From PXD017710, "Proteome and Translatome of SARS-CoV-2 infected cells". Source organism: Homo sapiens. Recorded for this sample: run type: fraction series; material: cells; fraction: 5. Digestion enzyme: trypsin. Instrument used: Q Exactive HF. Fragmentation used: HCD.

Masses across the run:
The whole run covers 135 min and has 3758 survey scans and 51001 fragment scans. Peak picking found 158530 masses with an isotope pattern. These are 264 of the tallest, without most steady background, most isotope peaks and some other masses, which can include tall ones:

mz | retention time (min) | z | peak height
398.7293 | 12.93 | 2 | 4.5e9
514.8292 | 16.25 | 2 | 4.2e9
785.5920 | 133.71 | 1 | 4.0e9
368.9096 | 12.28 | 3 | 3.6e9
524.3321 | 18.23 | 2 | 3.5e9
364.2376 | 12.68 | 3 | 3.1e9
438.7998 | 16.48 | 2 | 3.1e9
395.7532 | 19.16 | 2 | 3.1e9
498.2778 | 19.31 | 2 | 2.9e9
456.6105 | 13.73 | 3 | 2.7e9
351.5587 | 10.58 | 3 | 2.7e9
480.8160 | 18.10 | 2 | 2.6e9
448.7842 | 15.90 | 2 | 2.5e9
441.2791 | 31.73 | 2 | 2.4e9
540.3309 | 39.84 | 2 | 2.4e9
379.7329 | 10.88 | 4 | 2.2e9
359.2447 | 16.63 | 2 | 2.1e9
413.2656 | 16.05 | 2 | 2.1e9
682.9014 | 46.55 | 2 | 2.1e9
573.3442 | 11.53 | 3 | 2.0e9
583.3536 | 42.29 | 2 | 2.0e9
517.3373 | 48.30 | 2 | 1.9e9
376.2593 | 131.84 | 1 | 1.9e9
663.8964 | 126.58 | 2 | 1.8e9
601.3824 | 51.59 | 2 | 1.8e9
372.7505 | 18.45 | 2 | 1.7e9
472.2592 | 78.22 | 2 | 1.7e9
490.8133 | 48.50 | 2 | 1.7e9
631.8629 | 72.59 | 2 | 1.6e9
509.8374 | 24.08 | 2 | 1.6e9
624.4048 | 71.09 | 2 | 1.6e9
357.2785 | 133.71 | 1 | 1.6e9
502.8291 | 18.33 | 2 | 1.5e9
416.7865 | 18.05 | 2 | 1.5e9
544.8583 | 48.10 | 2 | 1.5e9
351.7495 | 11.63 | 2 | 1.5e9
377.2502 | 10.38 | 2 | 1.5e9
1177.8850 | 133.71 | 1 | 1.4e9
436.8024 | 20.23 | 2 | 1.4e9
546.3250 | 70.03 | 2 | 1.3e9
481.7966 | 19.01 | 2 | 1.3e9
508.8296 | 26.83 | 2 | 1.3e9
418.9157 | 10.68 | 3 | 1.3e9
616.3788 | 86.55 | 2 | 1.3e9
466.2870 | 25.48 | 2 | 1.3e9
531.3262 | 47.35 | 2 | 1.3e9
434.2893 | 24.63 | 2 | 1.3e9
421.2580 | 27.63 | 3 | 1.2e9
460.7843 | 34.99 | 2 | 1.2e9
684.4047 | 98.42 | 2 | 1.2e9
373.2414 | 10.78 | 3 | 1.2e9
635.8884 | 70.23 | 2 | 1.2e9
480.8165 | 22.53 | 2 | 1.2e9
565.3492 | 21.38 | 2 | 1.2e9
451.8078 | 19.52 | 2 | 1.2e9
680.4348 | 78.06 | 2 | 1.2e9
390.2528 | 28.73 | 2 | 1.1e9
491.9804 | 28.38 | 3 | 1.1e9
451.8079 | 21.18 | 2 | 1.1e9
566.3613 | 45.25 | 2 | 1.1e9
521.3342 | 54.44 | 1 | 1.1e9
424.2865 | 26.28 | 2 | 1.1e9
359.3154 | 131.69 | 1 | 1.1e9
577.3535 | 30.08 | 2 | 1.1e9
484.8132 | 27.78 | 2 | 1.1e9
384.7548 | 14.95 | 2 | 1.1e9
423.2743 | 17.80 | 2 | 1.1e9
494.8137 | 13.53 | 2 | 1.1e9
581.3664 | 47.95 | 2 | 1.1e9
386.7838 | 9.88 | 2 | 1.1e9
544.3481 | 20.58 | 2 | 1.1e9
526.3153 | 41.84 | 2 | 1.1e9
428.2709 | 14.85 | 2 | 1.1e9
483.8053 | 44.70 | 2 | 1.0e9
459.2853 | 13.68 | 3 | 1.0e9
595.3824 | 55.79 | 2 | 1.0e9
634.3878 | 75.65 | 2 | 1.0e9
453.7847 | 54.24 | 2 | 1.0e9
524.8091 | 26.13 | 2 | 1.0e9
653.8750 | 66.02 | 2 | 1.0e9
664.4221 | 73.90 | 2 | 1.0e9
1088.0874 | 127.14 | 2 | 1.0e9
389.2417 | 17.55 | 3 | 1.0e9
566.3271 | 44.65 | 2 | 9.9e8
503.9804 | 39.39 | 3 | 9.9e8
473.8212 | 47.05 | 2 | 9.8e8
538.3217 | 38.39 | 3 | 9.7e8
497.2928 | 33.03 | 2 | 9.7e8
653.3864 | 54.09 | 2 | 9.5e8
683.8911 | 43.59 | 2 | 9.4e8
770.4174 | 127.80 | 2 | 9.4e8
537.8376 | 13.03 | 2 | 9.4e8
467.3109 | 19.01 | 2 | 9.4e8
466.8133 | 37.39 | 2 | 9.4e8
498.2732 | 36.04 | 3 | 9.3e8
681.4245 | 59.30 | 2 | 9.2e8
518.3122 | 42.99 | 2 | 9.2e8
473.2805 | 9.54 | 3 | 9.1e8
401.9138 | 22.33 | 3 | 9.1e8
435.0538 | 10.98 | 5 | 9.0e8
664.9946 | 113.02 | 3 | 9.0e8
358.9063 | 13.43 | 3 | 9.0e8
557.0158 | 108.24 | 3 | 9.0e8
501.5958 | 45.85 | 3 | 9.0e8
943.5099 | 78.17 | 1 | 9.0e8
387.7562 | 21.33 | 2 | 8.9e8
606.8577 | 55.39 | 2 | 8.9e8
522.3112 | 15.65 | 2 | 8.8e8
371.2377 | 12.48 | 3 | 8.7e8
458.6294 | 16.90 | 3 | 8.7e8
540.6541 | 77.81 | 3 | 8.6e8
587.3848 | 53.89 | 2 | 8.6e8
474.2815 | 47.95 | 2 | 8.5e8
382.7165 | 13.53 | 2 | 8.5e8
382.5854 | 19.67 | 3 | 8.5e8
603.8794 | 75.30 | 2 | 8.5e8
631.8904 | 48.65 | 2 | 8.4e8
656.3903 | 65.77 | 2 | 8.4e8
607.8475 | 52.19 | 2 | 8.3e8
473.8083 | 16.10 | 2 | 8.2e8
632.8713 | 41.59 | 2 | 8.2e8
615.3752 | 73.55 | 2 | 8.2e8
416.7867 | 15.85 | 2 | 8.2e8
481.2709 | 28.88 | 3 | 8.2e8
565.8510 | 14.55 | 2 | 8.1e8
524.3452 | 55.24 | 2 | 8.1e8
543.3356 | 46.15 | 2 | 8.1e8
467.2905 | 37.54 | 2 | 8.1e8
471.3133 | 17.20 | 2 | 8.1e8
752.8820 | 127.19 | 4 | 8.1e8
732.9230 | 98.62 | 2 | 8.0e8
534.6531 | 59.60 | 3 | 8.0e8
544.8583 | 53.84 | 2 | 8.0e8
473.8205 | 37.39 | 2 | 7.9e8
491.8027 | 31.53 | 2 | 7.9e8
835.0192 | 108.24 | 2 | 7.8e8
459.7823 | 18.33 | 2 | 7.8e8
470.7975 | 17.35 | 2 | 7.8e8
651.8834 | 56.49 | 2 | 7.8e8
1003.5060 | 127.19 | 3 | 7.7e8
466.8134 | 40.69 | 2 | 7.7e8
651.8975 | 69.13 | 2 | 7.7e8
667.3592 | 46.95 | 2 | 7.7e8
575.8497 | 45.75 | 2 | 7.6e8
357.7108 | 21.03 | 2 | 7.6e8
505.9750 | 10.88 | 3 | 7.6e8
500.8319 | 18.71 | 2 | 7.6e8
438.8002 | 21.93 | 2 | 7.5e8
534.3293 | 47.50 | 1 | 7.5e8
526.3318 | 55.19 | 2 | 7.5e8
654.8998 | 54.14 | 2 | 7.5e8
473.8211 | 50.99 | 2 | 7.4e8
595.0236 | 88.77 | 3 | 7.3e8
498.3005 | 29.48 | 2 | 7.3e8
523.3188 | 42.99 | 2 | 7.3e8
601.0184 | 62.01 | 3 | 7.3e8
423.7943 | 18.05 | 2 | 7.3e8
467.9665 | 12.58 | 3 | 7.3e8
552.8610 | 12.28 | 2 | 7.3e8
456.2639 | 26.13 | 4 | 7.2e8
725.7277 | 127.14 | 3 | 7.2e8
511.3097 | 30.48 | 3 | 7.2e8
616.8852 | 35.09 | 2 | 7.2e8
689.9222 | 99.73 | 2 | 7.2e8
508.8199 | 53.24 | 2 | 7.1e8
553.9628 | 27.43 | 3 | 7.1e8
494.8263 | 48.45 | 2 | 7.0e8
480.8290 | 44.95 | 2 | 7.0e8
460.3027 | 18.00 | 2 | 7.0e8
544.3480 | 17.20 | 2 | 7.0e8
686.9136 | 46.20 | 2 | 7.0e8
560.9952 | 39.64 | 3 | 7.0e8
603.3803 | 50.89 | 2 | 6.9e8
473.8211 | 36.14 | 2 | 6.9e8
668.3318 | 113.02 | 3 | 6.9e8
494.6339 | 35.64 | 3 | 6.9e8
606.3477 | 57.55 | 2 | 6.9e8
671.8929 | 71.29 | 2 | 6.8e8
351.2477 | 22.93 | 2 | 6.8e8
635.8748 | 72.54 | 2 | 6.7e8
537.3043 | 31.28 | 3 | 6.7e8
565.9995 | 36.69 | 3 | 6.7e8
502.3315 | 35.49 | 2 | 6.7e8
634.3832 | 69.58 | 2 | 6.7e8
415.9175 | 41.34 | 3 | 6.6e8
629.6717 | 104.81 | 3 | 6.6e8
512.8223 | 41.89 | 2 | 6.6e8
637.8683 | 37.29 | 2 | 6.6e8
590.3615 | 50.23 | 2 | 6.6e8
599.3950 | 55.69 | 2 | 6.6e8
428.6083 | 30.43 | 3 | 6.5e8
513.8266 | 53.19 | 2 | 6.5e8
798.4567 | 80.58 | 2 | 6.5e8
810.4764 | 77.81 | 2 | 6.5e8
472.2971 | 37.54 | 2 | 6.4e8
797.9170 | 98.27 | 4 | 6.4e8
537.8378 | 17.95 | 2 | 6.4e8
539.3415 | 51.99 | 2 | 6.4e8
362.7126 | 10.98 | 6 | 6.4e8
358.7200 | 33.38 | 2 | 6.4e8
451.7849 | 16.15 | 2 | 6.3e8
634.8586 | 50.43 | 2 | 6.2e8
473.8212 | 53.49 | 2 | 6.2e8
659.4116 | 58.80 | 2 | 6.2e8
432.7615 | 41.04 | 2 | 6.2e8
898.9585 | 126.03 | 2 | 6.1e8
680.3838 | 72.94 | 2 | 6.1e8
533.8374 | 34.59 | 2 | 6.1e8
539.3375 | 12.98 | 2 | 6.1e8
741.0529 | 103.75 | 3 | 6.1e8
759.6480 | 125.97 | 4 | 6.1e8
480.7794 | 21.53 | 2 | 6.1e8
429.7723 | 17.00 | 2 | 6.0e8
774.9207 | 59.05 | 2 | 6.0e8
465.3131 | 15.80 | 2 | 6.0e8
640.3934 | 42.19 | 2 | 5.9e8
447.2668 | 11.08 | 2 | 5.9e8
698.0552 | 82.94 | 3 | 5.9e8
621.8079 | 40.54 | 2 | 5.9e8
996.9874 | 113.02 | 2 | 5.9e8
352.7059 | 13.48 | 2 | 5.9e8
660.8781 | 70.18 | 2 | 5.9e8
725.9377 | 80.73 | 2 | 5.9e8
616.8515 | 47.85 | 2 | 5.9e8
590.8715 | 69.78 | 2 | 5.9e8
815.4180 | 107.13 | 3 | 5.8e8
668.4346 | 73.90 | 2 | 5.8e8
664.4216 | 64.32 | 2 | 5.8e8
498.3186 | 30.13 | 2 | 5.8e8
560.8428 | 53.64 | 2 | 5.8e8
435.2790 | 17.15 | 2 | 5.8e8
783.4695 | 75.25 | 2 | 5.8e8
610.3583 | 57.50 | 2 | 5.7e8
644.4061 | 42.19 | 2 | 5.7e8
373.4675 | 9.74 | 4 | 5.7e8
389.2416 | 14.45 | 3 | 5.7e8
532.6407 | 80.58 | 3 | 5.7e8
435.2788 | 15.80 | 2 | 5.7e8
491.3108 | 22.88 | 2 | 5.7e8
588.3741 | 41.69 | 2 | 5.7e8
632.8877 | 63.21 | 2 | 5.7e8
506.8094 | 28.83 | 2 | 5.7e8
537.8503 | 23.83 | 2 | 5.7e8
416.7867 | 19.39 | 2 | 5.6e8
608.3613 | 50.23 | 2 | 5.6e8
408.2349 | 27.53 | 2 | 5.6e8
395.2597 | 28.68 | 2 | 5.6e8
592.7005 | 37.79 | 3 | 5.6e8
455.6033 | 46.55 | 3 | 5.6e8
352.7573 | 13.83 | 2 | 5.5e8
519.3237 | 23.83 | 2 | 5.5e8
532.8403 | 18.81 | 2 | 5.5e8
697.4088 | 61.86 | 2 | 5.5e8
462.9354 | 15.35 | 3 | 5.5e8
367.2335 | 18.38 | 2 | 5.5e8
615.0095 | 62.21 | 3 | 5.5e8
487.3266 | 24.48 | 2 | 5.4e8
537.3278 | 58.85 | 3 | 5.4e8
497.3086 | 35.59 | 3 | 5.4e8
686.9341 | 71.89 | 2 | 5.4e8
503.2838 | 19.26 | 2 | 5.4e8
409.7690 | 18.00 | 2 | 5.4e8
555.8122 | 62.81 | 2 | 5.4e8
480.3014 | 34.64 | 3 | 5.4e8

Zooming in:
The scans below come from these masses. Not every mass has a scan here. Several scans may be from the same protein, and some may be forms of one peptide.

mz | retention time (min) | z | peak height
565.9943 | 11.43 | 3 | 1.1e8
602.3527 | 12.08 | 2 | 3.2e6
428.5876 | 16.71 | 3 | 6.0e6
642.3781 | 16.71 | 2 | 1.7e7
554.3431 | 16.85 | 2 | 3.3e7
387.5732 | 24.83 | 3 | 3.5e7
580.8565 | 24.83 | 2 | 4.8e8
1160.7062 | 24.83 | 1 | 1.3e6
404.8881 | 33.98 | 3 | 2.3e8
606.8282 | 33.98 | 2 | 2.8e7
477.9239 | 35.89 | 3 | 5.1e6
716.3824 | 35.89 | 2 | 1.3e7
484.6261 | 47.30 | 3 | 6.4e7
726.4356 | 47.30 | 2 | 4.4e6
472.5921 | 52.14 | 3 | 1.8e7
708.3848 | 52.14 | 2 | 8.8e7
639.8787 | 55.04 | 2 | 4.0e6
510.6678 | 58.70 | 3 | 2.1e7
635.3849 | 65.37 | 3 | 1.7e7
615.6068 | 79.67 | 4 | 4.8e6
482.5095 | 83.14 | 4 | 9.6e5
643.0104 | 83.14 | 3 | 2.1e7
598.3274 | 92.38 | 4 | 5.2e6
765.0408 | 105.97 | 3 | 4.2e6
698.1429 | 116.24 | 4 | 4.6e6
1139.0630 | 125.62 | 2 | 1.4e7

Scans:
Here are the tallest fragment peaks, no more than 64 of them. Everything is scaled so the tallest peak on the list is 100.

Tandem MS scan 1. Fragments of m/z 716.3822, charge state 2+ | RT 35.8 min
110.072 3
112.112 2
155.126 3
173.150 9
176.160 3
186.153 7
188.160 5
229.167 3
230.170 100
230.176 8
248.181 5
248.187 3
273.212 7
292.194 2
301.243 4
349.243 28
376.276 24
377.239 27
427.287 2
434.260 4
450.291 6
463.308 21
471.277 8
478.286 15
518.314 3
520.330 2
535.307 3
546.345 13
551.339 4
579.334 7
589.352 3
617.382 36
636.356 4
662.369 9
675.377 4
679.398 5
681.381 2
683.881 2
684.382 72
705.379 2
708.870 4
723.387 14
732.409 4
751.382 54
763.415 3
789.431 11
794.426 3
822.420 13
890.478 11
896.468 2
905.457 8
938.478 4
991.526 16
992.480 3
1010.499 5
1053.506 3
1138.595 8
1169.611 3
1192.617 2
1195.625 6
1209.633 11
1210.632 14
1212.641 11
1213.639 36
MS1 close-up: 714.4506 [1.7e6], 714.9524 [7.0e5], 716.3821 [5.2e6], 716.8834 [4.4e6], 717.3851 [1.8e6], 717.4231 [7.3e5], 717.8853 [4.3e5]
Identified fragments: y1 +K(+229.16) 376.28; y2 +S 463.31; y4 +AM(+15.99) 681.38; b1 +(+229.16)-F 377.24; b2 +T 478.29; b3 +T 579.33; b4 +G 636.36; b5 +D 751.38; b6 +A 822.42; y3-CH4SO 546.35; y4-CH4SO 617.38; y5-CH4SO 732.41; y6-CH4SO 789.43; y7-CH4SO 890.48; y8-CH4SO 991.53; b7-CH4SO 905.46; a1 349.24; a2 450.29; a3 551.34; a5 723.39; a6 794.43; p-CH4SO²⁺ 684.38; intact tag 230.17
Likeliest peptide: (+229.16)-FTTGDAM(+15.99)SK(+229.16)
Estimated probability: 99%

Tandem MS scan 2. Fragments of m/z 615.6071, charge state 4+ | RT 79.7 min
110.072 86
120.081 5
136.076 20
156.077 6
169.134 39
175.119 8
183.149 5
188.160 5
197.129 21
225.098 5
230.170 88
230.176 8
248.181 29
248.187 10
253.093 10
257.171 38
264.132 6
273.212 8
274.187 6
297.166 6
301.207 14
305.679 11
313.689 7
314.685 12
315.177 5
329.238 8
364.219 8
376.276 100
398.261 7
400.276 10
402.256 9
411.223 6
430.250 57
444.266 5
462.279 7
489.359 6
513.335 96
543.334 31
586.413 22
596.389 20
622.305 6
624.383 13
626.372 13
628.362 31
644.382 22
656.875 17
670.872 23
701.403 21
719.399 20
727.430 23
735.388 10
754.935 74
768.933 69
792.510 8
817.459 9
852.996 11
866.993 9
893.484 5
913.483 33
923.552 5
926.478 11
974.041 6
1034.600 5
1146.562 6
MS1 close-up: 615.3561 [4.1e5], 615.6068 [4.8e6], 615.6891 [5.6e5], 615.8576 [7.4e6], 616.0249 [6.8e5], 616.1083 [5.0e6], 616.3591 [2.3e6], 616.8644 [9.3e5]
Identified fragments: y1 +K(+229.16) 376.28; y2 +H 513.34; y2²⁺ 257.17; y3 +D 628.36; y3²⁺ 314.69; y4 +V 727.43; y4²⁺ 364.22; y6 +PV 923.55; y6²⁺ 462.28; b1 +(+229.16)-A 301.21; b2 +E 430.25; b3 +I 543.33; b4 +T 644.38; b5 +G 701.40; b7 +PD 913.48; b11²⁺ 670.87; b12²⁺ +P 719.40; b13²⁺ +V 768.93; b14²⁺ +P 817.46; b15²⁺ +V 866.99; b17²⁺ +VD 974.04; y3-H2O²⁺ 305.68; b4-H2O 626.37; a1 273.21; a2 402.26; internal PV-CO 169.13; internal PV 197.13; internal DH-CO 225.10; internal DH 253.09; internal GTR-H2O 297.17; internal GTR 315.18; internal PVVD 411.22; imm. H 110.07; intact tag 230.17
Likeliest peptide: (+229.16)-AEITGPDGTRLPVPVVDHK(+229.16)
Estimated probability: 99%

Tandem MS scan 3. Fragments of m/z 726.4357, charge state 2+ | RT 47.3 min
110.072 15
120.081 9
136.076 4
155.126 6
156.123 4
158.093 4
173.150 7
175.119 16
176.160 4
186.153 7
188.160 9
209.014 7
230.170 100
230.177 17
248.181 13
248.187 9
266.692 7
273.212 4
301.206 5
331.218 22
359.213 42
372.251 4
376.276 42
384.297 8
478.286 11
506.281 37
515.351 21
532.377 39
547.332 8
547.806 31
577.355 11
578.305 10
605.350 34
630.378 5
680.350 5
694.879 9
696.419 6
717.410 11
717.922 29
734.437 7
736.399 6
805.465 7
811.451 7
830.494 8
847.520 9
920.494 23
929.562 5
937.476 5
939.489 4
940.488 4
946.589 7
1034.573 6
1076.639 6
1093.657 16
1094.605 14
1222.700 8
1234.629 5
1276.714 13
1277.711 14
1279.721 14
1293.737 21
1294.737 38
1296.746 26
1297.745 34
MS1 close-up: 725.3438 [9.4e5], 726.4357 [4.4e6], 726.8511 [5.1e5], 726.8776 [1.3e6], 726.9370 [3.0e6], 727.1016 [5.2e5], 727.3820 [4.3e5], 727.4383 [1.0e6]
Identified fragments: y1 +K(+229.16) 376.28; y2 +R 532.38; y4 +SD 734.44; y5 +I 847.52; y6 +V 946.59; y7 +F 1093.66; y7²⁺ 547.33; b1 +(+229.16)-E 359.21; b2 +F 506.28; b3 +V 605.35; b5 +IS 805.47; b6 +D 920.49; y2-NH3 515.35; y3-NH3 630.38; y4-NH3 717.41; y5-NH3 830.49; y6-NH3 929.56; y7-NH3 1076.64; a1 331.22; a2 478.29; a3 577.36; p-NH3²⁺ 717.92; imm. F 120.08; intact tag 230.17
Likeliest peptide: (+229.16)-EFVISDRK(+229.16)
Estimated probability: 99%

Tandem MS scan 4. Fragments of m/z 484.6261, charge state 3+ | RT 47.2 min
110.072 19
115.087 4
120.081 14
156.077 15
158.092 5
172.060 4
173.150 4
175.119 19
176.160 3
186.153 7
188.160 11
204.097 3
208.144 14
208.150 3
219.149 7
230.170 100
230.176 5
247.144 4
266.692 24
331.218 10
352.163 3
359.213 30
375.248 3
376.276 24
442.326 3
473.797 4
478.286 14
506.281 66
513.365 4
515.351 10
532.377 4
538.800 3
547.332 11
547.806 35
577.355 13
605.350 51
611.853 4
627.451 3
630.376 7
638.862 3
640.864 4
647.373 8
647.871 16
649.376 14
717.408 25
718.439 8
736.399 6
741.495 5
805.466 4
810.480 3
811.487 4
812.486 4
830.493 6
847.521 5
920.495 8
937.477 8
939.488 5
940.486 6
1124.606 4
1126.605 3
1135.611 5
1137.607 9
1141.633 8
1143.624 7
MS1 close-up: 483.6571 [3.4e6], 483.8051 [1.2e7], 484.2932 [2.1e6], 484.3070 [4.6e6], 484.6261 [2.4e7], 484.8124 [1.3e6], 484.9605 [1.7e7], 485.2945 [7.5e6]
The same neutral mass as scan 3, at another charge and at about the same time. Shared peaks include scan 3's b2, b3, b5, b6, y1, y2, y5 and y7²⁺.
Identified fragments: y1 +K(+229.16) 376.28; y2 +R 532.38; y2²⁺ 266.69; y5 +ISD 847.52; y6²⁺ +V 473.80; y7²⁺ +F 547.33; b1 +(+229.16)-E 359.21; b2 +F 506.28; b3 +V 605.35; b4 +I 718.44; b5 +S 805.47; b6 +D 920.50; b7²⁺ +R 538.80; y2-NH3 515.35; y3-NH3 630.38; y4-NH3 717.41; y5-NH3 830.49; a1 331.22; a2 478.29; a3 577.36; internal FV-CO 219.15; internal FV 247.14; imm. F 120.08; intact tag 230.17
Likeliest peptide: (+229.16)-EFVISDRK(+229.16)
Estimated probability: 99%

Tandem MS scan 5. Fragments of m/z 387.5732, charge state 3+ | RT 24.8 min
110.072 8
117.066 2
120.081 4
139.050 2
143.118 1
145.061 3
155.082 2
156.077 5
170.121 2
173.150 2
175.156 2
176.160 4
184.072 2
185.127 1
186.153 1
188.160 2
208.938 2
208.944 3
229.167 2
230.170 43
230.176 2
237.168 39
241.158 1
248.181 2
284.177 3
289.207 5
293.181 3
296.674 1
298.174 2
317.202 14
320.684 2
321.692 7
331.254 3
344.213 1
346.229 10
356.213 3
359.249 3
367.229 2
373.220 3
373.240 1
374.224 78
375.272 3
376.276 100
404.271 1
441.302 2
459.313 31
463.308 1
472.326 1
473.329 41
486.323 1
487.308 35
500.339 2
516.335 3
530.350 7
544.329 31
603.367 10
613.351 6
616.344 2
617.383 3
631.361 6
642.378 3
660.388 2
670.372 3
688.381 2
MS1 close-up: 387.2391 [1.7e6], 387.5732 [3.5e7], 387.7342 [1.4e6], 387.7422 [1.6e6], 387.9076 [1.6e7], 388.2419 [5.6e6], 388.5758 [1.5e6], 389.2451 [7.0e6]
Identified fragments: y1 +K(+229.16) 376.28; y2 +P 473.33; y2²⁺ 237.17; y3 +G 530.35; y4 +S 617.38; b1 +(+229.16)-S 317.20; b2 +G 374.22; b3 +L 487.31; b4 +G 544.33; b5 +S 631.36; b6 +G 688.38; y1-NH3 359.25; b2-H2O 356.21; b5-H2O 613.35; b6-H2O 670.37; a1 289.21; a2 346.23; a3 459.31; a4 516.34; a5 603.37; a6 660.39; internal GS-CO 117.07; internal GS 145.06; internal GP 155.08; intact tag 230.17
Likeliest peptide: (+229.16)-SGLGSGPK(+229.16)
Estimated probability: 99%

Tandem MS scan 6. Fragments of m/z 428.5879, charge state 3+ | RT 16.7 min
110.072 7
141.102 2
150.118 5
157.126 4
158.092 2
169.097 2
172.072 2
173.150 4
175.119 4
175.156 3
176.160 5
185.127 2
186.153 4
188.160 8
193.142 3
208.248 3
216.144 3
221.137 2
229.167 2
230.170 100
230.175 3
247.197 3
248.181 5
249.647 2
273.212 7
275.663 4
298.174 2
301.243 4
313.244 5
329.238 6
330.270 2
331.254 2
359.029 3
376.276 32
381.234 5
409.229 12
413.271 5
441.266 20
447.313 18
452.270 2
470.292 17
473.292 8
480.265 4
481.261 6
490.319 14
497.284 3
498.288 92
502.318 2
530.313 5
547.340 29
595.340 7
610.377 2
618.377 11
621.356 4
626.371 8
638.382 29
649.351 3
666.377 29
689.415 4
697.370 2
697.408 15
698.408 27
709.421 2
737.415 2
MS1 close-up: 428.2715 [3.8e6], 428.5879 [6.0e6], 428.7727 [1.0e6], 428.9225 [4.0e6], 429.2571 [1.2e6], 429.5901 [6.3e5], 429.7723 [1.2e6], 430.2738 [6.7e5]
Identified fragments: y1 +K(+229.16) 376.28; y2 +N 490.32; y3 +G 547.34; y4 +A 618.38; y5 +A 689.42; b2 +(+229.16)-PN 441.27; b3 +G 498.29; b4 +P 595.34; b5 +A 666.38; b6 +A 737.42; y2-NH3 473.29; y3-NH3 530.31; b3-NH3 481.26; b5-NH3 649.35; a2 413.27; a3 470.29; a5 638.38; a6 709.42; internal PA-CO 141.10; internal PA 169.10; internal NG 172.07; intact tag 230.17
Likeliest peptide: (+229.16)-PNGPAAGNK(+229.16)
Estimated probability: 99%

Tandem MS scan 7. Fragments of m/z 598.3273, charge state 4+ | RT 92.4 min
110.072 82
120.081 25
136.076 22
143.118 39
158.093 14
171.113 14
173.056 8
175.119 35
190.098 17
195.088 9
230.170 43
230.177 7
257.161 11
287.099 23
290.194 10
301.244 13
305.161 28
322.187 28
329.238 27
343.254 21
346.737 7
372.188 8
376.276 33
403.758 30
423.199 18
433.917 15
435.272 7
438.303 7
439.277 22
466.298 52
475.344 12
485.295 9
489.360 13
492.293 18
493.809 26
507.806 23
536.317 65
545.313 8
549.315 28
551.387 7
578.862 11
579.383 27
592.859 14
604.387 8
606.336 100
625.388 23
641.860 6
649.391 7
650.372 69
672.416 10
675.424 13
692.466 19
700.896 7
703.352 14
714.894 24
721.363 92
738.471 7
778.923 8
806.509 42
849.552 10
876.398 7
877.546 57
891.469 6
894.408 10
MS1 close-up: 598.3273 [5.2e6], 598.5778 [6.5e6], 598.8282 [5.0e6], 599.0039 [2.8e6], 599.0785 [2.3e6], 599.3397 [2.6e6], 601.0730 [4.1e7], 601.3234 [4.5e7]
Identified fragments: y1 +R 175.12; y2 +F 322.19; y3 +I 435.27; y4 +G 492.29; y5 +G 549.32; y6 +G 606.34; y7 +D 721.36; y9 +GI 891.47; b1 +(+229.16)-V 329.24; b2 +H 466.30; b3 +L 579.38; b3²⁺ 290.19; b4 +L 692.47; b4²⁺ 346.74; b5 +N 806.51; b5²⁺ 403.76; b6 +A 877.55; b6²⁺ 439.28; b7²⁺ +H 507.81; b8²⁺ +G 536.32; b9²⁺ +L 592.86; b10²⁺ +D 650.37; b10³⁺ 433.92; b11²⁺ +E 714.89; b13²⁺ +AG 778.92; y1-NH3 158.09; y2-NH3 305.16; y7-H2O 703.35; b10-NH3²⁺ 641.86; a1 301.24; a2 438.30; a3 551.39; a6 849.55; internal GL-CO 143.12; internal GL 171.11; internal DG 173.06; internal HG 195.09; internal DGGG 287.10; internal HGLD 423.20; imm. H 110.07; imm. F 120.08; intact tag 230.17
Likeliest peptide: (+229.16)-VHLLNAHGLDEAGIDGGGIFR
Estimated probability: 99%
Apparently also in the isolation window: (+229.16)-SLDM(+15.99)DSIIAEVK(+229.16), 3+, precursor 599.00. Ions: y1 376.28; y2 475.34; b3 545.31; y3 604.39; y4 675.42; b6 894.41

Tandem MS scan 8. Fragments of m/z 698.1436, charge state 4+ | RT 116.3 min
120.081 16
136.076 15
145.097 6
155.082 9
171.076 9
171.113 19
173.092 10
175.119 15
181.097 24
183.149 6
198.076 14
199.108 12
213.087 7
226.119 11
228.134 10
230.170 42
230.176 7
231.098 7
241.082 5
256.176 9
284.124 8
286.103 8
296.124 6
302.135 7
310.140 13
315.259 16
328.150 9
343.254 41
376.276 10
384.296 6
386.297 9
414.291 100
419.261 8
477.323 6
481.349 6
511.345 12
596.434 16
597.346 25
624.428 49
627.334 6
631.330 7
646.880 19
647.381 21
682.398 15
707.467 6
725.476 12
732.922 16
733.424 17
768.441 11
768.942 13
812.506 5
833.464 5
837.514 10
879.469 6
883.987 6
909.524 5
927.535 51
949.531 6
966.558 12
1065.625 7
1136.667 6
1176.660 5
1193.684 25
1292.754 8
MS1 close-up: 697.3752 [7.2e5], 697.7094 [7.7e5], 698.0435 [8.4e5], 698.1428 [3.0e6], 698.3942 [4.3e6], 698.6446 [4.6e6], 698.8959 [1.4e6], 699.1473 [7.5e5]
Identified fragments: nothing assigned
Likeliest peptide: not identified

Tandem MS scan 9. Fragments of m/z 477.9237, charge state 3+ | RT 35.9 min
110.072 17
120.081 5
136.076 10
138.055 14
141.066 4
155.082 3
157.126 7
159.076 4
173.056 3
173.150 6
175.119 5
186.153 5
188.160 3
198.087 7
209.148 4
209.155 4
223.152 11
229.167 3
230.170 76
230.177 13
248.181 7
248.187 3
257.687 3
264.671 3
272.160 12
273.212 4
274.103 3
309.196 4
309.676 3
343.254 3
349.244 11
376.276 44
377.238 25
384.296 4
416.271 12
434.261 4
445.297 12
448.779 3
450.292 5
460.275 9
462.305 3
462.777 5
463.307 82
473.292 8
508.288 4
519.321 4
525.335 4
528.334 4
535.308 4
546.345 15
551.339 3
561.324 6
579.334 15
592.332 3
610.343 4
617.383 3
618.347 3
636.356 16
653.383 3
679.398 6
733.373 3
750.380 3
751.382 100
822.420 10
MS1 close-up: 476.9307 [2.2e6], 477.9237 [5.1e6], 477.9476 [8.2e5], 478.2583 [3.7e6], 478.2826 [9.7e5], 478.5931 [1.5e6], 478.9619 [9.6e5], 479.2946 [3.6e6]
The same neutral mass as scan 1, at another charge and at about the same time. Recurring here: that scan's b1, b3, b4, b5, b6, y1 and y2.
Identified fragments: y1 +K(+229.16) 376.28; y2 +S 463.31; y3 +M(+15.99) 610.34; b1 +(+229.16)-F 377.24; b3 +TT 579.33; b4 +G 636.36; b5 +D 751.38; b6 +A 822.42; y2-H2O 445.30; y2-H2O²⁺ 223.15; y3-CH4SO 546.35; y3-H2O 592.33; y4-CH4SO 617.38; b2-H2O 460.28; b3-H2O 561.32; b4-H2O 618.35; b5-H2O 733.37; a1 349.24; a2 450.29; a3 551.34; internal TG-H2O 141.07; internal TG 159.08; internal GD 173.06; internal TGD 274.10; imm. F 120.08; intact tag 230.17
Likeliest peptide: (+229.16)-FTTGDAM(+15.99)SK(+229.16)
Estimated probability: 99%

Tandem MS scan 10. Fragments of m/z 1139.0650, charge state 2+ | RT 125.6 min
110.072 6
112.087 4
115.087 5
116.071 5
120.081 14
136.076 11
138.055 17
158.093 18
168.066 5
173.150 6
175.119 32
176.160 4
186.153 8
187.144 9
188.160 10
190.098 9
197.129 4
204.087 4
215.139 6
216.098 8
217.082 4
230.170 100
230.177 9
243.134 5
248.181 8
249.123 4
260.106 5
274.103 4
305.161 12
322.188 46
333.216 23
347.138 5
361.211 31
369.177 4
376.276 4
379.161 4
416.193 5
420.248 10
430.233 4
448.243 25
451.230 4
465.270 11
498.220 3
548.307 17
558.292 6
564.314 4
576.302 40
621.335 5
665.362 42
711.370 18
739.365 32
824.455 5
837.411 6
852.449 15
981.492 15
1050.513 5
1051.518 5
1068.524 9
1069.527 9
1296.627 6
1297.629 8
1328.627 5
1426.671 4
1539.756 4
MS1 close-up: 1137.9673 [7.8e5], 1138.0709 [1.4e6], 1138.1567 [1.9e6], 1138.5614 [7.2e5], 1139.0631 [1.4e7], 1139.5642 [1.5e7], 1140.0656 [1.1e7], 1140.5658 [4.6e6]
Identified fragments: y1 +R 175.12; y2 +F 322.19; y3 +E 451.23; y4 +I 564.31; y5 +T 665.36; y7 +GD 837.41; y11 1296.63; b1 +(+229.16)-M 361.21; b2 +S 448.24; b3 +Q 576.30; b4 +Y 739.37; b5 +L 852.45; b6 +E 981.49; b7 +S 1068.52; y1-NH3 158.09; y2-NH3 305.16; b2-H2O 430.23; b3-H2O 558.29; b7-H2O 1050.51; a1 333.22; a2 420.25; a3 548.31; a4 711.37; a5 824.46; internal TI-CO 187.14; internal TI-H2O 197.13; internal TI 215.14; internal SQ 216.10; internal ES 217.08; internal LE 243.13; internal MQ 260.11; internal GDT 274.10; internal SMQ 347.14; internal SQY 379.16; imm. R-NH3 112.09; imm. F 120.08; imm. Y 136.08; intact tag 230.17; b7-H2O M+1 1051.52; b7 M+1 1069.53; y11 M+1 1297.63
Likeliest peptide: (+229.16)-MSQYLESMQIGDTIEFR
Estimated probability: 99%

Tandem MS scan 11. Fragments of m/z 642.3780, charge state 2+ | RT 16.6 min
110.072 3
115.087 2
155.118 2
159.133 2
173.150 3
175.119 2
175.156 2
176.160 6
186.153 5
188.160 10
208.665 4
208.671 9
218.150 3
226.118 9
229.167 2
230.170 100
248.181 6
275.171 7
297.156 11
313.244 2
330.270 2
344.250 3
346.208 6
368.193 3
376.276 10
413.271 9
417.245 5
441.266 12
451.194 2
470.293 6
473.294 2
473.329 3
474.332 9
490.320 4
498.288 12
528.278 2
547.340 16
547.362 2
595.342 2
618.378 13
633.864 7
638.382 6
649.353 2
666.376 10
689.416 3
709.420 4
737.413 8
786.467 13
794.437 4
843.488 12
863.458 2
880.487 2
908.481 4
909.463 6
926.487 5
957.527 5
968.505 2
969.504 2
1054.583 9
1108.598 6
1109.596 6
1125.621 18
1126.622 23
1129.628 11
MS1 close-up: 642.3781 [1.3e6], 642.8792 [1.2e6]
The same neutral mass as scan 6, in a different charge state and at about the same time. Recurring here: scan 6's b4, b5, b6, y1, y2, y3, y4 and y5.
Identified fragments: y1 +K(+229.16) 376.28; y2 +N 490.32; y3 +G 547.34; y4 +A 618.38; y5 +A 689.42; y6 +P 786.47; y7 +G 843.49; y8 +N 957.53; b2 +(+229.16)-PN 441.27; b3 +G 498.29; b4 +P 595.34; b5 +A 666.38; b6 +A 737.41; b7 +G 794.44; b8 +N 908.48; y2-NH3 473.29; b5-NH3 649.35; a2 413.27; a3 470.29; a5 638.38; a6 709.42; a8 880.49; p-NH3²⁺ 633.86; internal GPA 226.12; internal GPAA 297.16; intact tag 230.17
Likeliest peptide: (+229.16)-PNGPAAGNK(+229.16)
Estimated probability: 99%

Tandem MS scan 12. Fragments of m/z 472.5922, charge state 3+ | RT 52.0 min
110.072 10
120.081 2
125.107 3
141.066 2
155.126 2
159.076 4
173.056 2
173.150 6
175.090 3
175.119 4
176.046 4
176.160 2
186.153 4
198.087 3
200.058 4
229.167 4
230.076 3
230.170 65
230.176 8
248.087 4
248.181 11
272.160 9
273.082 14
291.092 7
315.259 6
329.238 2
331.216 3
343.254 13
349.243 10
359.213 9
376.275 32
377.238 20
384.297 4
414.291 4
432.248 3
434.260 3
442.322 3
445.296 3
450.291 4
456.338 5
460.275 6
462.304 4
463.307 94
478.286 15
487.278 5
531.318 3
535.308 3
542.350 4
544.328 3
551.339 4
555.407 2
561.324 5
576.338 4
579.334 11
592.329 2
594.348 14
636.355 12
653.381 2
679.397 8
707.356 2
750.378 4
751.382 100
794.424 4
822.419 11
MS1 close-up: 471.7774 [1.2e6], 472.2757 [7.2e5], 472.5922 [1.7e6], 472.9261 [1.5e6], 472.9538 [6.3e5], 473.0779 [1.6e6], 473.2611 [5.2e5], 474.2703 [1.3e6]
Against scan 9, this peptide measures about 15.99 Da lighter. Recurring here: that scan's b1, b3, b4, b5, b6, y1 and y2. Shifted by that mass: scan 9's y3 to 594.35.
Identified fragments: y1 +K(+229.16) 376.28; y2 +S 463.31; y3 +M 594.35; b1 +(+229.16)-F 377.24; b2 +T 478.29; b3 +T 579.33; b4 +G 636.36; b5 +D 751.38; b6 +A 822.42; y2-H2O 445.30; y3-H2O 576.34; b2-H2O 460.28; b3-H2O 561.32; a1 349.24; a2 450.29; a3 551.34; a6 794.42; internal TG-H2O 141.07; internal TG 159.08; internal GD 173.06; imm. F 120.08; intact tag 230.17
Likeliest peptide: (+229.16)-FTTGDAMSK(+229.16)
Estimated probability: 99%

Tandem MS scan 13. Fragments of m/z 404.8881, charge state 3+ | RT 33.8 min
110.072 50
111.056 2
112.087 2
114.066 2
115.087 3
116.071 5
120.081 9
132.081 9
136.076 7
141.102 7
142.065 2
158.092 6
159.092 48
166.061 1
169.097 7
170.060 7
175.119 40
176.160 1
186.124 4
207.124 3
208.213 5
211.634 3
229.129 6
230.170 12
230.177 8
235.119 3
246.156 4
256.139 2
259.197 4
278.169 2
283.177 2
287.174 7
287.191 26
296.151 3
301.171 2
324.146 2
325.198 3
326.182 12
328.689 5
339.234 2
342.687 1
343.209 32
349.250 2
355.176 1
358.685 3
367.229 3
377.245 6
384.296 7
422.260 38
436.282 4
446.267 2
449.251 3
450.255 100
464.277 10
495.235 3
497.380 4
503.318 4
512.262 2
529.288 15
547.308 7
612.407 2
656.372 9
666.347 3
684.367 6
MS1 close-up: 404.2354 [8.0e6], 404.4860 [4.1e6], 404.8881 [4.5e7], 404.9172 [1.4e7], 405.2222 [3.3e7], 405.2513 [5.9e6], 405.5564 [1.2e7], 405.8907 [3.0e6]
Identified fragments: y1 +R 175.12; y2 +A 246.16; y3 +P 343.21; y4 +W 529.29; y5 +H 666.35; b1 +(+229.16)-G 287.19; b2 +Y 450.26; b3 +P 547.31; b4 +H 684.37; b4²⁺ 342.69; y1-NH3 158.09; y2-NH3 229.13; y3-H2O 325.20; y3-NH3 326.18; y4-NH3 512.26; a1 259.20; a2 422.26; a4 656.37; internal PA-CO 141.10; internal PA 169.10; internal PH-CO 207.12; internal PH 235.12; internal HW-CO 296.15; internal HW 324.15; internal WPA 355.18; imm. H 110.07; imm. R-NH3 112.09; imm. Y 136.08; imm. W 159.09; intact tag 230.17
Likeliest peptide: (+229.16)-GYPHWPAR
Estimated probability: 99%

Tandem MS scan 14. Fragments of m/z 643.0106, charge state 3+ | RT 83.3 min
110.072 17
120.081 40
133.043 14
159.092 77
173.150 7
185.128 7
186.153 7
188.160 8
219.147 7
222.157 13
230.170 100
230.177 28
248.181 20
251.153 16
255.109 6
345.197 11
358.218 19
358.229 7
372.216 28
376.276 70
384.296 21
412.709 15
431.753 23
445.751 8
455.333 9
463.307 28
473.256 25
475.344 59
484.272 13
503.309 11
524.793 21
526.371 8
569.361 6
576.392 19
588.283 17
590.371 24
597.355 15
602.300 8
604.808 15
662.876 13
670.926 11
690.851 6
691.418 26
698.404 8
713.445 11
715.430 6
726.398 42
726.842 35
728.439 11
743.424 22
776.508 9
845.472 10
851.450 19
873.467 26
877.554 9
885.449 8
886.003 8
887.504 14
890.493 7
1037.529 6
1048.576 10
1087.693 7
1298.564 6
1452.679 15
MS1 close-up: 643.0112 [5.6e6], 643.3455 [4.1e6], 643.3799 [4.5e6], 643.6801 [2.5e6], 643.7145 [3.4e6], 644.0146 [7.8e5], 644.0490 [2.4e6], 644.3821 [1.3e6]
Identified fragments: y1 +K(+229.16) 376.28; y2 +V 475.34; y3 +D 590.37; y4 +T 691.42; y5 +C(+57.02) 851.45; y6 +W 1037.53; b1 +(+229.16)-D 345.20; b2²⁺ +R 251.15; b4 +LE 743.42; b4²⁺ 372.22; b5 +F 890.49; b5²⁺ 445.75; b9 1452.68; b9²⁺ 726.84; b2-NH3 484.27; b3-NH3 597.36; b4-NH3 726.40; b5-NH3 873.47; a4 715.43; imm. F 120.08; imm. C(cam) 133.04; imm. W 159.09; intact tag 230.17
Likeliest peptide: (+229.16)-DRLEFWC(+57.02)TDVK(+229.16)
Estimated probability: 99%

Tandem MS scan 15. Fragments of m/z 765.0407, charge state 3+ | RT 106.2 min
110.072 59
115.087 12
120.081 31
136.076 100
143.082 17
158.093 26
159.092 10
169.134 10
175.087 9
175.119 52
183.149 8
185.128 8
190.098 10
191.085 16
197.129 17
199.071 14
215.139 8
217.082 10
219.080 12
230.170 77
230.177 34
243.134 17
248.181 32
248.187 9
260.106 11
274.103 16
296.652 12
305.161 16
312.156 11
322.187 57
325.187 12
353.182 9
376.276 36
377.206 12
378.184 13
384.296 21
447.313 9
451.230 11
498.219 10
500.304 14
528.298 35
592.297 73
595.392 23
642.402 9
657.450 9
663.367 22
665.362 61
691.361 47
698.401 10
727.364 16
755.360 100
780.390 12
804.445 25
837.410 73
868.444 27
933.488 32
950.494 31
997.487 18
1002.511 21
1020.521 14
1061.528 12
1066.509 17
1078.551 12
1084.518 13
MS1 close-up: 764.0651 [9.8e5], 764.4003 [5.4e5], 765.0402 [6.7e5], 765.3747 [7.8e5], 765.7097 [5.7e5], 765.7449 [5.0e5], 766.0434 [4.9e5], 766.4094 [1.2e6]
Relative to scan 10, this peptide measures about 15.98 Da heavier. The peaks in common include that scan's y1, y2, y3, y5 and y7. Shifted by that mass: scan 10's b1 to 377.21, b3 to 592.30, b4 to 755.36, b5 to 868.44, b6 to 997.49.
Identified fragments: y1 +R 175.12; y2 +F 322.19; y3 +E 451.23; y5 +TI 665.36; y6 +D 780.39; y7 +G 837.41; y8 +I 950.49; y9 +Q 1078.55; b1 +(+229.16)-M(+15.99) 377.21; b3 +SQ 592.30; b4 +Y 755.36; b5 +L 868.44; b6 +E 997.49; b7 +S 1084.52; y1-NH3 158.09; y2-NH3 305.16; y9-NH3 1061.53; b3-CH4SO 528.30; b4-CH4SO 691.36; b5-CH4SO 804.45; b6-CH4SO 933.49; b7-CH4SO 1020.52; b7-H2O 1066.51; a4 727.36; internal SM-CO 191.09; internal TI-H2O 197.13; internal ES-H2O 199.07; internal TI 215.14; internal ES 217.08; internal SM 219.08; internal LE 243.13; internal MQ 260.11; internal GDT 274.10; imm. F 120.08; imm. Y 136.08; intact tag 230.17
Likeliest peptide: (+229.16)-M(+15.99)SQYLESMQIGDTIEFR
Estimated probability: 99%

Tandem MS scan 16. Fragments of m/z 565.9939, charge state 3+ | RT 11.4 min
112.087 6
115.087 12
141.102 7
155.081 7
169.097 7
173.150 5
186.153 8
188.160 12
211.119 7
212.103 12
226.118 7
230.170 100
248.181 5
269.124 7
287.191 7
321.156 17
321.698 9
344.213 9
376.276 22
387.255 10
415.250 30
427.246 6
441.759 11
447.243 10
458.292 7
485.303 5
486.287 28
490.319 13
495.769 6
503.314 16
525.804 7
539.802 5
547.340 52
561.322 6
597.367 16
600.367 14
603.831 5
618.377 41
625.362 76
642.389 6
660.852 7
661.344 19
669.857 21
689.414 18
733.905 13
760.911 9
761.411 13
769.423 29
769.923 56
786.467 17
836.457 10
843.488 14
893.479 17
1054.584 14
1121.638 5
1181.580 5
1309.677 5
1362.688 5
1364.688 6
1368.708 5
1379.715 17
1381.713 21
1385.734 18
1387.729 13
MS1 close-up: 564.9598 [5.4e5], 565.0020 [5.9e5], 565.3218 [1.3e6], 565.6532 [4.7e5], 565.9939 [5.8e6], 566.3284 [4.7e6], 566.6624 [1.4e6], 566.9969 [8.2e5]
Against scan 6, this peptide measures about 412.22 Da heavier. Shared peaks include scan 6's y1, y2, y3, y4 and y5.
Identified fragments: y1 +K(+229.16) 376.28; y2 +N 490.32; y3 +G 547.34; y4 +A 618.38; y5 +A 689.41; y6 +P 786.47; y7 +G 843.49; y9 +PN 1054.58; b1 +(+229.16)-G 287.19; b2 +G 344.21; b3 +A 415.25; b4 +A 486.29; b5 +R 642.39; b5²⁺ 321.70; b7²⁺ +PN 427.25; b10²⁺ +GPA 539.80; b12²⁺ +AG 603.83; b13²⁺ +N 660.85; y4-H2O 600.37; b5-NH3 625.36; b7-NH3 836.46; b8-NH3 893.48; b8-NH3²⁺ 447.24; b9-NH3²⁺ 495.77; a3 387.26; a4 458.29; internal PA-CO 141.10; internal GP 155.08; internal PA 169.10; internal PN 212.10; internal GPA 226.12; internal PNG 269.12; imm. R-NH3 112.09; intact tag 230.17
Likeliest peptide: (+229.16)-GGAARPNGPAAGNK(+229.16)
Estimated probability: 99%

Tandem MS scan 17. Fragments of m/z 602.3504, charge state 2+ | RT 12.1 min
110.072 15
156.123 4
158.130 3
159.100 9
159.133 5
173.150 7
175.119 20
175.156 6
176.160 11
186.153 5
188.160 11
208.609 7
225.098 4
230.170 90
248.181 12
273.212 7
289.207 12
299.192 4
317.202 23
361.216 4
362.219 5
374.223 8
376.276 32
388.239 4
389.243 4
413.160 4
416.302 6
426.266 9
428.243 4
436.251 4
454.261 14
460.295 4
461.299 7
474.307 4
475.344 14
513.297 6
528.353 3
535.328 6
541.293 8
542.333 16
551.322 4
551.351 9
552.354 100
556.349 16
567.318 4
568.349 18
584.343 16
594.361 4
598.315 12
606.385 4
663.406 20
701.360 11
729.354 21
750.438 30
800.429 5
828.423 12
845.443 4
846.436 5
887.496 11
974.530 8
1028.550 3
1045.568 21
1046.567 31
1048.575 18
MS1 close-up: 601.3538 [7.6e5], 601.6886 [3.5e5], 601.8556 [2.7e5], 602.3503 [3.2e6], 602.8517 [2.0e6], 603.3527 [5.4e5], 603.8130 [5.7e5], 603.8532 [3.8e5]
Identified fragments: y1 +K(+229.16) 376.28; y2 +V 475.34; y3 +M 606.39; y4 +G 663.41; y5 +S 750.44; y6 +H 887.50; b1 +(+229.16)-S 317.20; b2 +H 454.26; b3 +S 541.29; b4 +G 598.32; b5 +M 729.35; b6 +V 828.42; b2-H2O 436.25; a1 289.21; a2 426.27; a3 513.30; a5 701.36; a6 800.43; internal HSGM 413.16; imm. H 110.07; intact tag 230.17
Likeliest peptide: (+229.16)-SHSGMVK(+229.16)
Estimated probability: 99%

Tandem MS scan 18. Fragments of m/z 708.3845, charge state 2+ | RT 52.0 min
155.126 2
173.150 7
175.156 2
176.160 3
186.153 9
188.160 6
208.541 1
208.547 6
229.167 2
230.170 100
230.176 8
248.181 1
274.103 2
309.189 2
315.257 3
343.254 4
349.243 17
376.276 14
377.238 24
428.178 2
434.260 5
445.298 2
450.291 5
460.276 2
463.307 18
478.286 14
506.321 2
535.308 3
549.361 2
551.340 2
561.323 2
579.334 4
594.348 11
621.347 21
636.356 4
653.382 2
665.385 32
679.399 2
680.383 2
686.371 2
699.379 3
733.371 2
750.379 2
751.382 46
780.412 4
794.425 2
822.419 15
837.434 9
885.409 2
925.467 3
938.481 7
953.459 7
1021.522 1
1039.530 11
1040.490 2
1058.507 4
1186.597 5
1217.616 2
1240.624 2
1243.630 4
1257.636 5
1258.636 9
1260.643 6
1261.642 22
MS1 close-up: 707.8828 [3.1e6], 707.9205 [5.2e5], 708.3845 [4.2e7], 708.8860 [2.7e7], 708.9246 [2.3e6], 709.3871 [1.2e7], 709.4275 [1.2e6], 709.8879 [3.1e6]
Same neutral mass as scan 12, at another charge and at about the same time. The peaks in common include that scan's b2, b3, b4, b5, b6, y1, y2 and y3.
Identified fragments: y1 +K(+229.16) 376.28; y2 +S 463.31; y3 +M 594.35; y4 +A 665.39; y5 +D 780.41; y6 +G 837.43; y7 +T 938.48; y8 +T 1039.53; b1 +(+229.16)-F 377.24; b2 +T 478.29; b3 +T 579.33; b4 +G 636.36; b5 +D 751.38; b6 +A 822.42; b7 +M 953.46; b8 +S 1040.49; y2-H2O 445.30; y8-H2O 1021.52; b2-H2O 460.28; b3-H2O 561.32; b5-H2O 733.37; a1 349.24; a2 450.29; a3 551.34; a6 794.43; a7 925.47; p-H2O²⁺ 699.38; internal TGD 274.10; intact tag 230.17
Likeliest peptide: (+229.16)-FTTGDAMSK(+229.16)
Estimated probability: 99%

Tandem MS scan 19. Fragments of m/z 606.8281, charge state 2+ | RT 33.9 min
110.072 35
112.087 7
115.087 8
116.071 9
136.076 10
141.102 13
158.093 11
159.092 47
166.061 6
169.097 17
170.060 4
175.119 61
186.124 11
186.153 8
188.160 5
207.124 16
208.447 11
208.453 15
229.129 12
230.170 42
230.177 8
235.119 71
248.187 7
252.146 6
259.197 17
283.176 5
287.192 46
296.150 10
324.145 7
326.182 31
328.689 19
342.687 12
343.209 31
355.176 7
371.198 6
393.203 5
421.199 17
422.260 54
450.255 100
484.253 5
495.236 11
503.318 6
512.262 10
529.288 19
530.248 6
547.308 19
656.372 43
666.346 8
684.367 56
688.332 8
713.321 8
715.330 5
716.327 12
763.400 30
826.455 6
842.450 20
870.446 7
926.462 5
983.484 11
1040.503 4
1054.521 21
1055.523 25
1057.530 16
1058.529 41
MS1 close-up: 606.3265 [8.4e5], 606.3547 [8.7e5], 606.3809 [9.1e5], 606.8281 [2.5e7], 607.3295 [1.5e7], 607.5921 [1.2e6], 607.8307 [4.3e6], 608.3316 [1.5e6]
The same neutral mass as scan 13, at another charge and at about the same time. The peaks in common include scan 13's b2, b3, b4, b4²⁺, y1, y3, y4 and y5.
Identified fragments: y1 +R 175.12; y3 +PA 343.21; y4 +W 529.29; y5 +H 666.35; y6 +P 763.40; y7 +Y 926.46; b1 +(+229.16)-G 287.19; b2 +Y 450.26; b3 +P 547.31; b4 +H 684.37; b4²⁺ 342.69; b5 +W 870.45; b6²⁺ +P 484.25; y1-NH3 158.09; y2-NH3 229.13; y3-NH3 326.18; y4-NH3 512.26; a1 259.20; a2 422.26; a4 656.37; a5 842.45; internal PA-CO 141.10; internal PA 169.10; internal PH-CO 207.12; internal PH 235.12; internal HW-CO 296.15; internal HW 324.15; internal WPA 355.18; internal PHW 421.20; imm. H 110.07; imm. R-NH3 112.09; imm. Y 136.08; imm. W 159.09; intact tag 230.17
Likeliest peptide: (+229.16)-GYPHWPAR
Estimated probability: 99%

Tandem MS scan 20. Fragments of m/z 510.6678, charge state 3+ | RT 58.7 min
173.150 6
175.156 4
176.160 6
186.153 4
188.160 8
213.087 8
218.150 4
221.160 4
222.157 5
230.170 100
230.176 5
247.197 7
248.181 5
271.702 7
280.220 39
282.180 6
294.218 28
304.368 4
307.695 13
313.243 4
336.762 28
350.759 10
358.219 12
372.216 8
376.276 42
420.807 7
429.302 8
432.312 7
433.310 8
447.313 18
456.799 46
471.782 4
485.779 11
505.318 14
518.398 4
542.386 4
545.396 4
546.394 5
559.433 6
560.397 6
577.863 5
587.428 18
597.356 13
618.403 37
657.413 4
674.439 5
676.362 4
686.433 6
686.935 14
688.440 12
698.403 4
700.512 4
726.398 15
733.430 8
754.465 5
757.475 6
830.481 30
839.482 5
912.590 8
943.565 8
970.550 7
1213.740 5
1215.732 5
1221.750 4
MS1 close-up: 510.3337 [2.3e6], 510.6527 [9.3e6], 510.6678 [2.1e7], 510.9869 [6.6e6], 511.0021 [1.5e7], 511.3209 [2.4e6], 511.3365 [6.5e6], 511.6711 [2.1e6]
Identified fragments: y1 +K(+229.16) 376.28; y2 +E 505.32; y3 +L 618.40; y4 +D 733.43; y5 +P 830.48; y6 +L 943.57; b1 +(+229.16)-K(+229.16) 587.43; b1²⁺ 294.22; b2 +L 700.51; b2²⁺ 350.76; b4 +PD 912.59; b4²⁺ 456.80; b6²⁺ +LE 577.86; a1 559.43; intact tag 230.17
Likeliest peptide: (+229.16)-K(+229.16)LPDLEK(+229.16)
Estimated probability: 99%

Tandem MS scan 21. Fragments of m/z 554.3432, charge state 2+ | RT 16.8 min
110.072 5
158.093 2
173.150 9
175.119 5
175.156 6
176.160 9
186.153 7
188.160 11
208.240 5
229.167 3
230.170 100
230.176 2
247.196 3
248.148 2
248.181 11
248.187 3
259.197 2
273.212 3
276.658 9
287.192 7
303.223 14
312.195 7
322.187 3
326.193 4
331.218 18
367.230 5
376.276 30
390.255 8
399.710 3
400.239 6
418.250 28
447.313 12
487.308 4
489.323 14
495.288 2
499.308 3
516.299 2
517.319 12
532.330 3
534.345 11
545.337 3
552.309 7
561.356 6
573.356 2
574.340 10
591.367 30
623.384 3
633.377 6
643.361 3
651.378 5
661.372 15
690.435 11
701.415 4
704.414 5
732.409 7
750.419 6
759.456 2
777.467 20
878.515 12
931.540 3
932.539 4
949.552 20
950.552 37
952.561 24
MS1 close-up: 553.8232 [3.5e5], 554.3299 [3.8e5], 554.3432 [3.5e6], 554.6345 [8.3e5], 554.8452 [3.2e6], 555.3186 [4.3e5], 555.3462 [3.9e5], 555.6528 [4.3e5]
Identified fragments: y1 +K(+229.16) 376.28; y2 +A 447.31; y3 +S 534.35; y4 +G 591.37; y5 +V 690.44; y6 +S 777.47; b1 +(+229.16)-T 331.22; b2 +S 418.25; b3 +V 517.32; b4 +G 574.34; b5 +S 661.37; b6 +A 732.41; y4-H2O 573.36; y6-H2O 759.46; b2-H2O 400.24; b3-H2O 499.31; b5-H2O 643.36; a1 303.22; a2 390.26; a3 489.32; a5 633.38; a6 704.41; p-H2O²⁺ 545.34; intact tag 230.17
Likeliest peptide: (+229.16)-TSVGSAK(+229.16)
Estimated probability: 99%

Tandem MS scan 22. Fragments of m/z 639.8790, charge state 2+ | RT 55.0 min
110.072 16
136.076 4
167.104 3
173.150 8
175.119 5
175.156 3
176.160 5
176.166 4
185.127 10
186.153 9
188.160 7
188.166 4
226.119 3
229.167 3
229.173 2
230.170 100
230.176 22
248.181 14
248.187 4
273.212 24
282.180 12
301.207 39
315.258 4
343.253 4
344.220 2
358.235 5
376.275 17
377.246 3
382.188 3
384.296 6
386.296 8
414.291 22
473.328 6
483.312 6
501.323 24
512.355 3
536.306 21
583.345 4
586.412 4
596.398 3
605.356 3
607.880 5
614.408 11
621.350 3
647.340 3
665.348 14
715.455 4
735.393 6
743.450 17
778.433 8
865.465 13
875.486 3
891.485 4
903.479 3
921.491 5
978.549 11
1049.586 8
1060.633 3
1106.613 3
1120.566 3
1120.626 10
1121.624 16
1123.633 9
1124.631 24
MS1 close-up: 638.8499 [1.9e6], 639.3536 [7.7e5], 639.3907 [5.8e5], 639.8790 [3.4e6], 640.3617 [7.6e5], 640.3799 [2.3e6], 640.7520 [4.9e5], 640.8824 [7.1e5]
Identified fragments: y1 +K(+229.16) 376.28; y2 +C(+57.02) 536.31; y3 +E 665.35; y4 +L 778.43; y5 +S 865.47; y6 +L 978.55; b1 +(+229.16)-A 301.21; b2 +L 414.29; b3 +S 501.32; b4 +L 614.41; b5 +E 743.45; b6 +C(+57.02) 903.48; y3-H2O 647.34; b3-H2O 483.31; b4-H2O 596.40; a1 273.21; a2 386.30; a3 473.33; a4 586.41; a5 715.46; a6 875.49; intact tag 230.17
Likeliest peptide: (+229.16)-ALSLEC(+57.02)K(+229.16)
Estimated probability: 99%

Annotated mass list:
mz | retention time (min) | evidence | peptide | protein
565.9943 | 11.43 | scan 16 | (+229.16)-GGAARPNGPAAGNK(+229.16) | RAB5C
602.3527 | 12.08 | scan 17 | (+229.16)-SHSGMVK(+229.16) | BPNT2
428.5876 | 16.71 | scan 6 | (+229.16)-PNGPAAGNK(+229.16) | RAB5C
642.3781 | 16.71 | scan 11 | (+229.16)-PNGPAAGNK(+229.16) | RAB5C
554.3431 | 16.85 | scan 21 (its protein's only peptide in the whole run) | (+229.16)-TSVGSAK(+229.16) | AP1M2 (rests on one peptide)
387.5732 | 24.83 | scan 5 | (+229.16)-SGLGSGPK(+229.16) | MGST3
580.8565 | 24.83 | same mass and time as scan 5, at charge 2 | (+229.16)-SGLGSGPK(+229.16) | MGST3
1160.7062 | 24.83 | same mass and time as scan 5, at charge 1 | (+229.16)-SGLGSGPK(+229.16) | MGST3
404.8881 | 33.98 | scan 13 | (+229.16)-GYPHWPAR | PSIP1 (or a close relative)
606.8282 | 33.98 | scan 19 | (+229.16)-GYPHWPAR | PSIP1 (or a close relative)
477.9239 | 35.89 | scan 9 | (+229.16)-FTTGDAM(+15.99)SK(+229.16) | COTL1
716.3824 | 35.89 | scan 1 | (+229.16)-FTTGDAM(+15.99)SK(+229.16) | COTL1
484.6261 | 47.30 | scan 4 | (+229.16)-EFVISDRK(+229.16) | COTL1
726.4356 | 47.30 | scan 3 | (+229.16)-EFVISDRK(+229.16) | COTL1
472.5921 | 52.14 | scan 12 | (+229.16)-FTTGDAMSK(+229.16) | COTL1
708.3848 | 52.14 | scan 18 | (+229.16)-FTTGDAMSK(+229.16) | COTL1
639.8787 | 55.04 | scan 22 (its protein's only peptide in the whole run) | (+229.16)-ALSLEC(+57.02)K(+229.16) | MON2 (rests on one peptide)
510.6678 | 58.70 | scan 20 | (+229.16)-K(+229.16)LPDLEK(+229.16) | BPNT2
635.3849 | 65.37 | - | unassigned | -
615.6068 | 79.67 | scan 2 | (+229.16)-AEITGPDGTRLPVPVVDHK(+229.16) | TRIM3
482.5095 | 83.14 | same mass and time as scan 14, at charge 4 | (+229.16)-DRLEFWC(+57.02)TDVK(+229.16) | PSMD13
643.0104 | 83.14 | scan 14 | (+229.16)-DRLEFWC(+57.02)TDVK(+229.16) | PSMD13
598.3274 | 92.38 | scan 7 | (+229.16)-VHLLNAHGLDEAGIDGGGIFR | UBE3C
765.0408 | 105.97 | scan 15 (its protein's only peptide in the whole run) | (+229.16)-M(+15.99)SQYLESMQIGDTIEFR | CYB5R3 (rests on one peptide)
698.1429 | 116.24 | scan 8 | unassigned | -
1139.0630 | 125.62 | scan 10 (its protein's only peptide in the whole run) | (+229.16)-MSQYLESMQIGDTIEFR | CYB5R3 (rests on one peptide)

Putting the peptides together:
- Scans 1, 3, 4, 9, 12 and 18: 2 peptides of Coactosin-like protein (COTL1, Q14019). These scans cover residues 64-72 and 111-118 of its 142 residues.
- Scans 6, 11 and 16: 2 peptides of Ras-related protein Rab-5C (RAB5C, P51148). These scans cover residues 5-18 of its 216 residues.
- Scans 17 and 20: 2 peptides of Golgi-resident adenosine 3',5'-bisphosphate 3'-phosphatase (BPNT2, Q9NX62). These scans cover residues 244-250 and 349-355 of its 359 residues.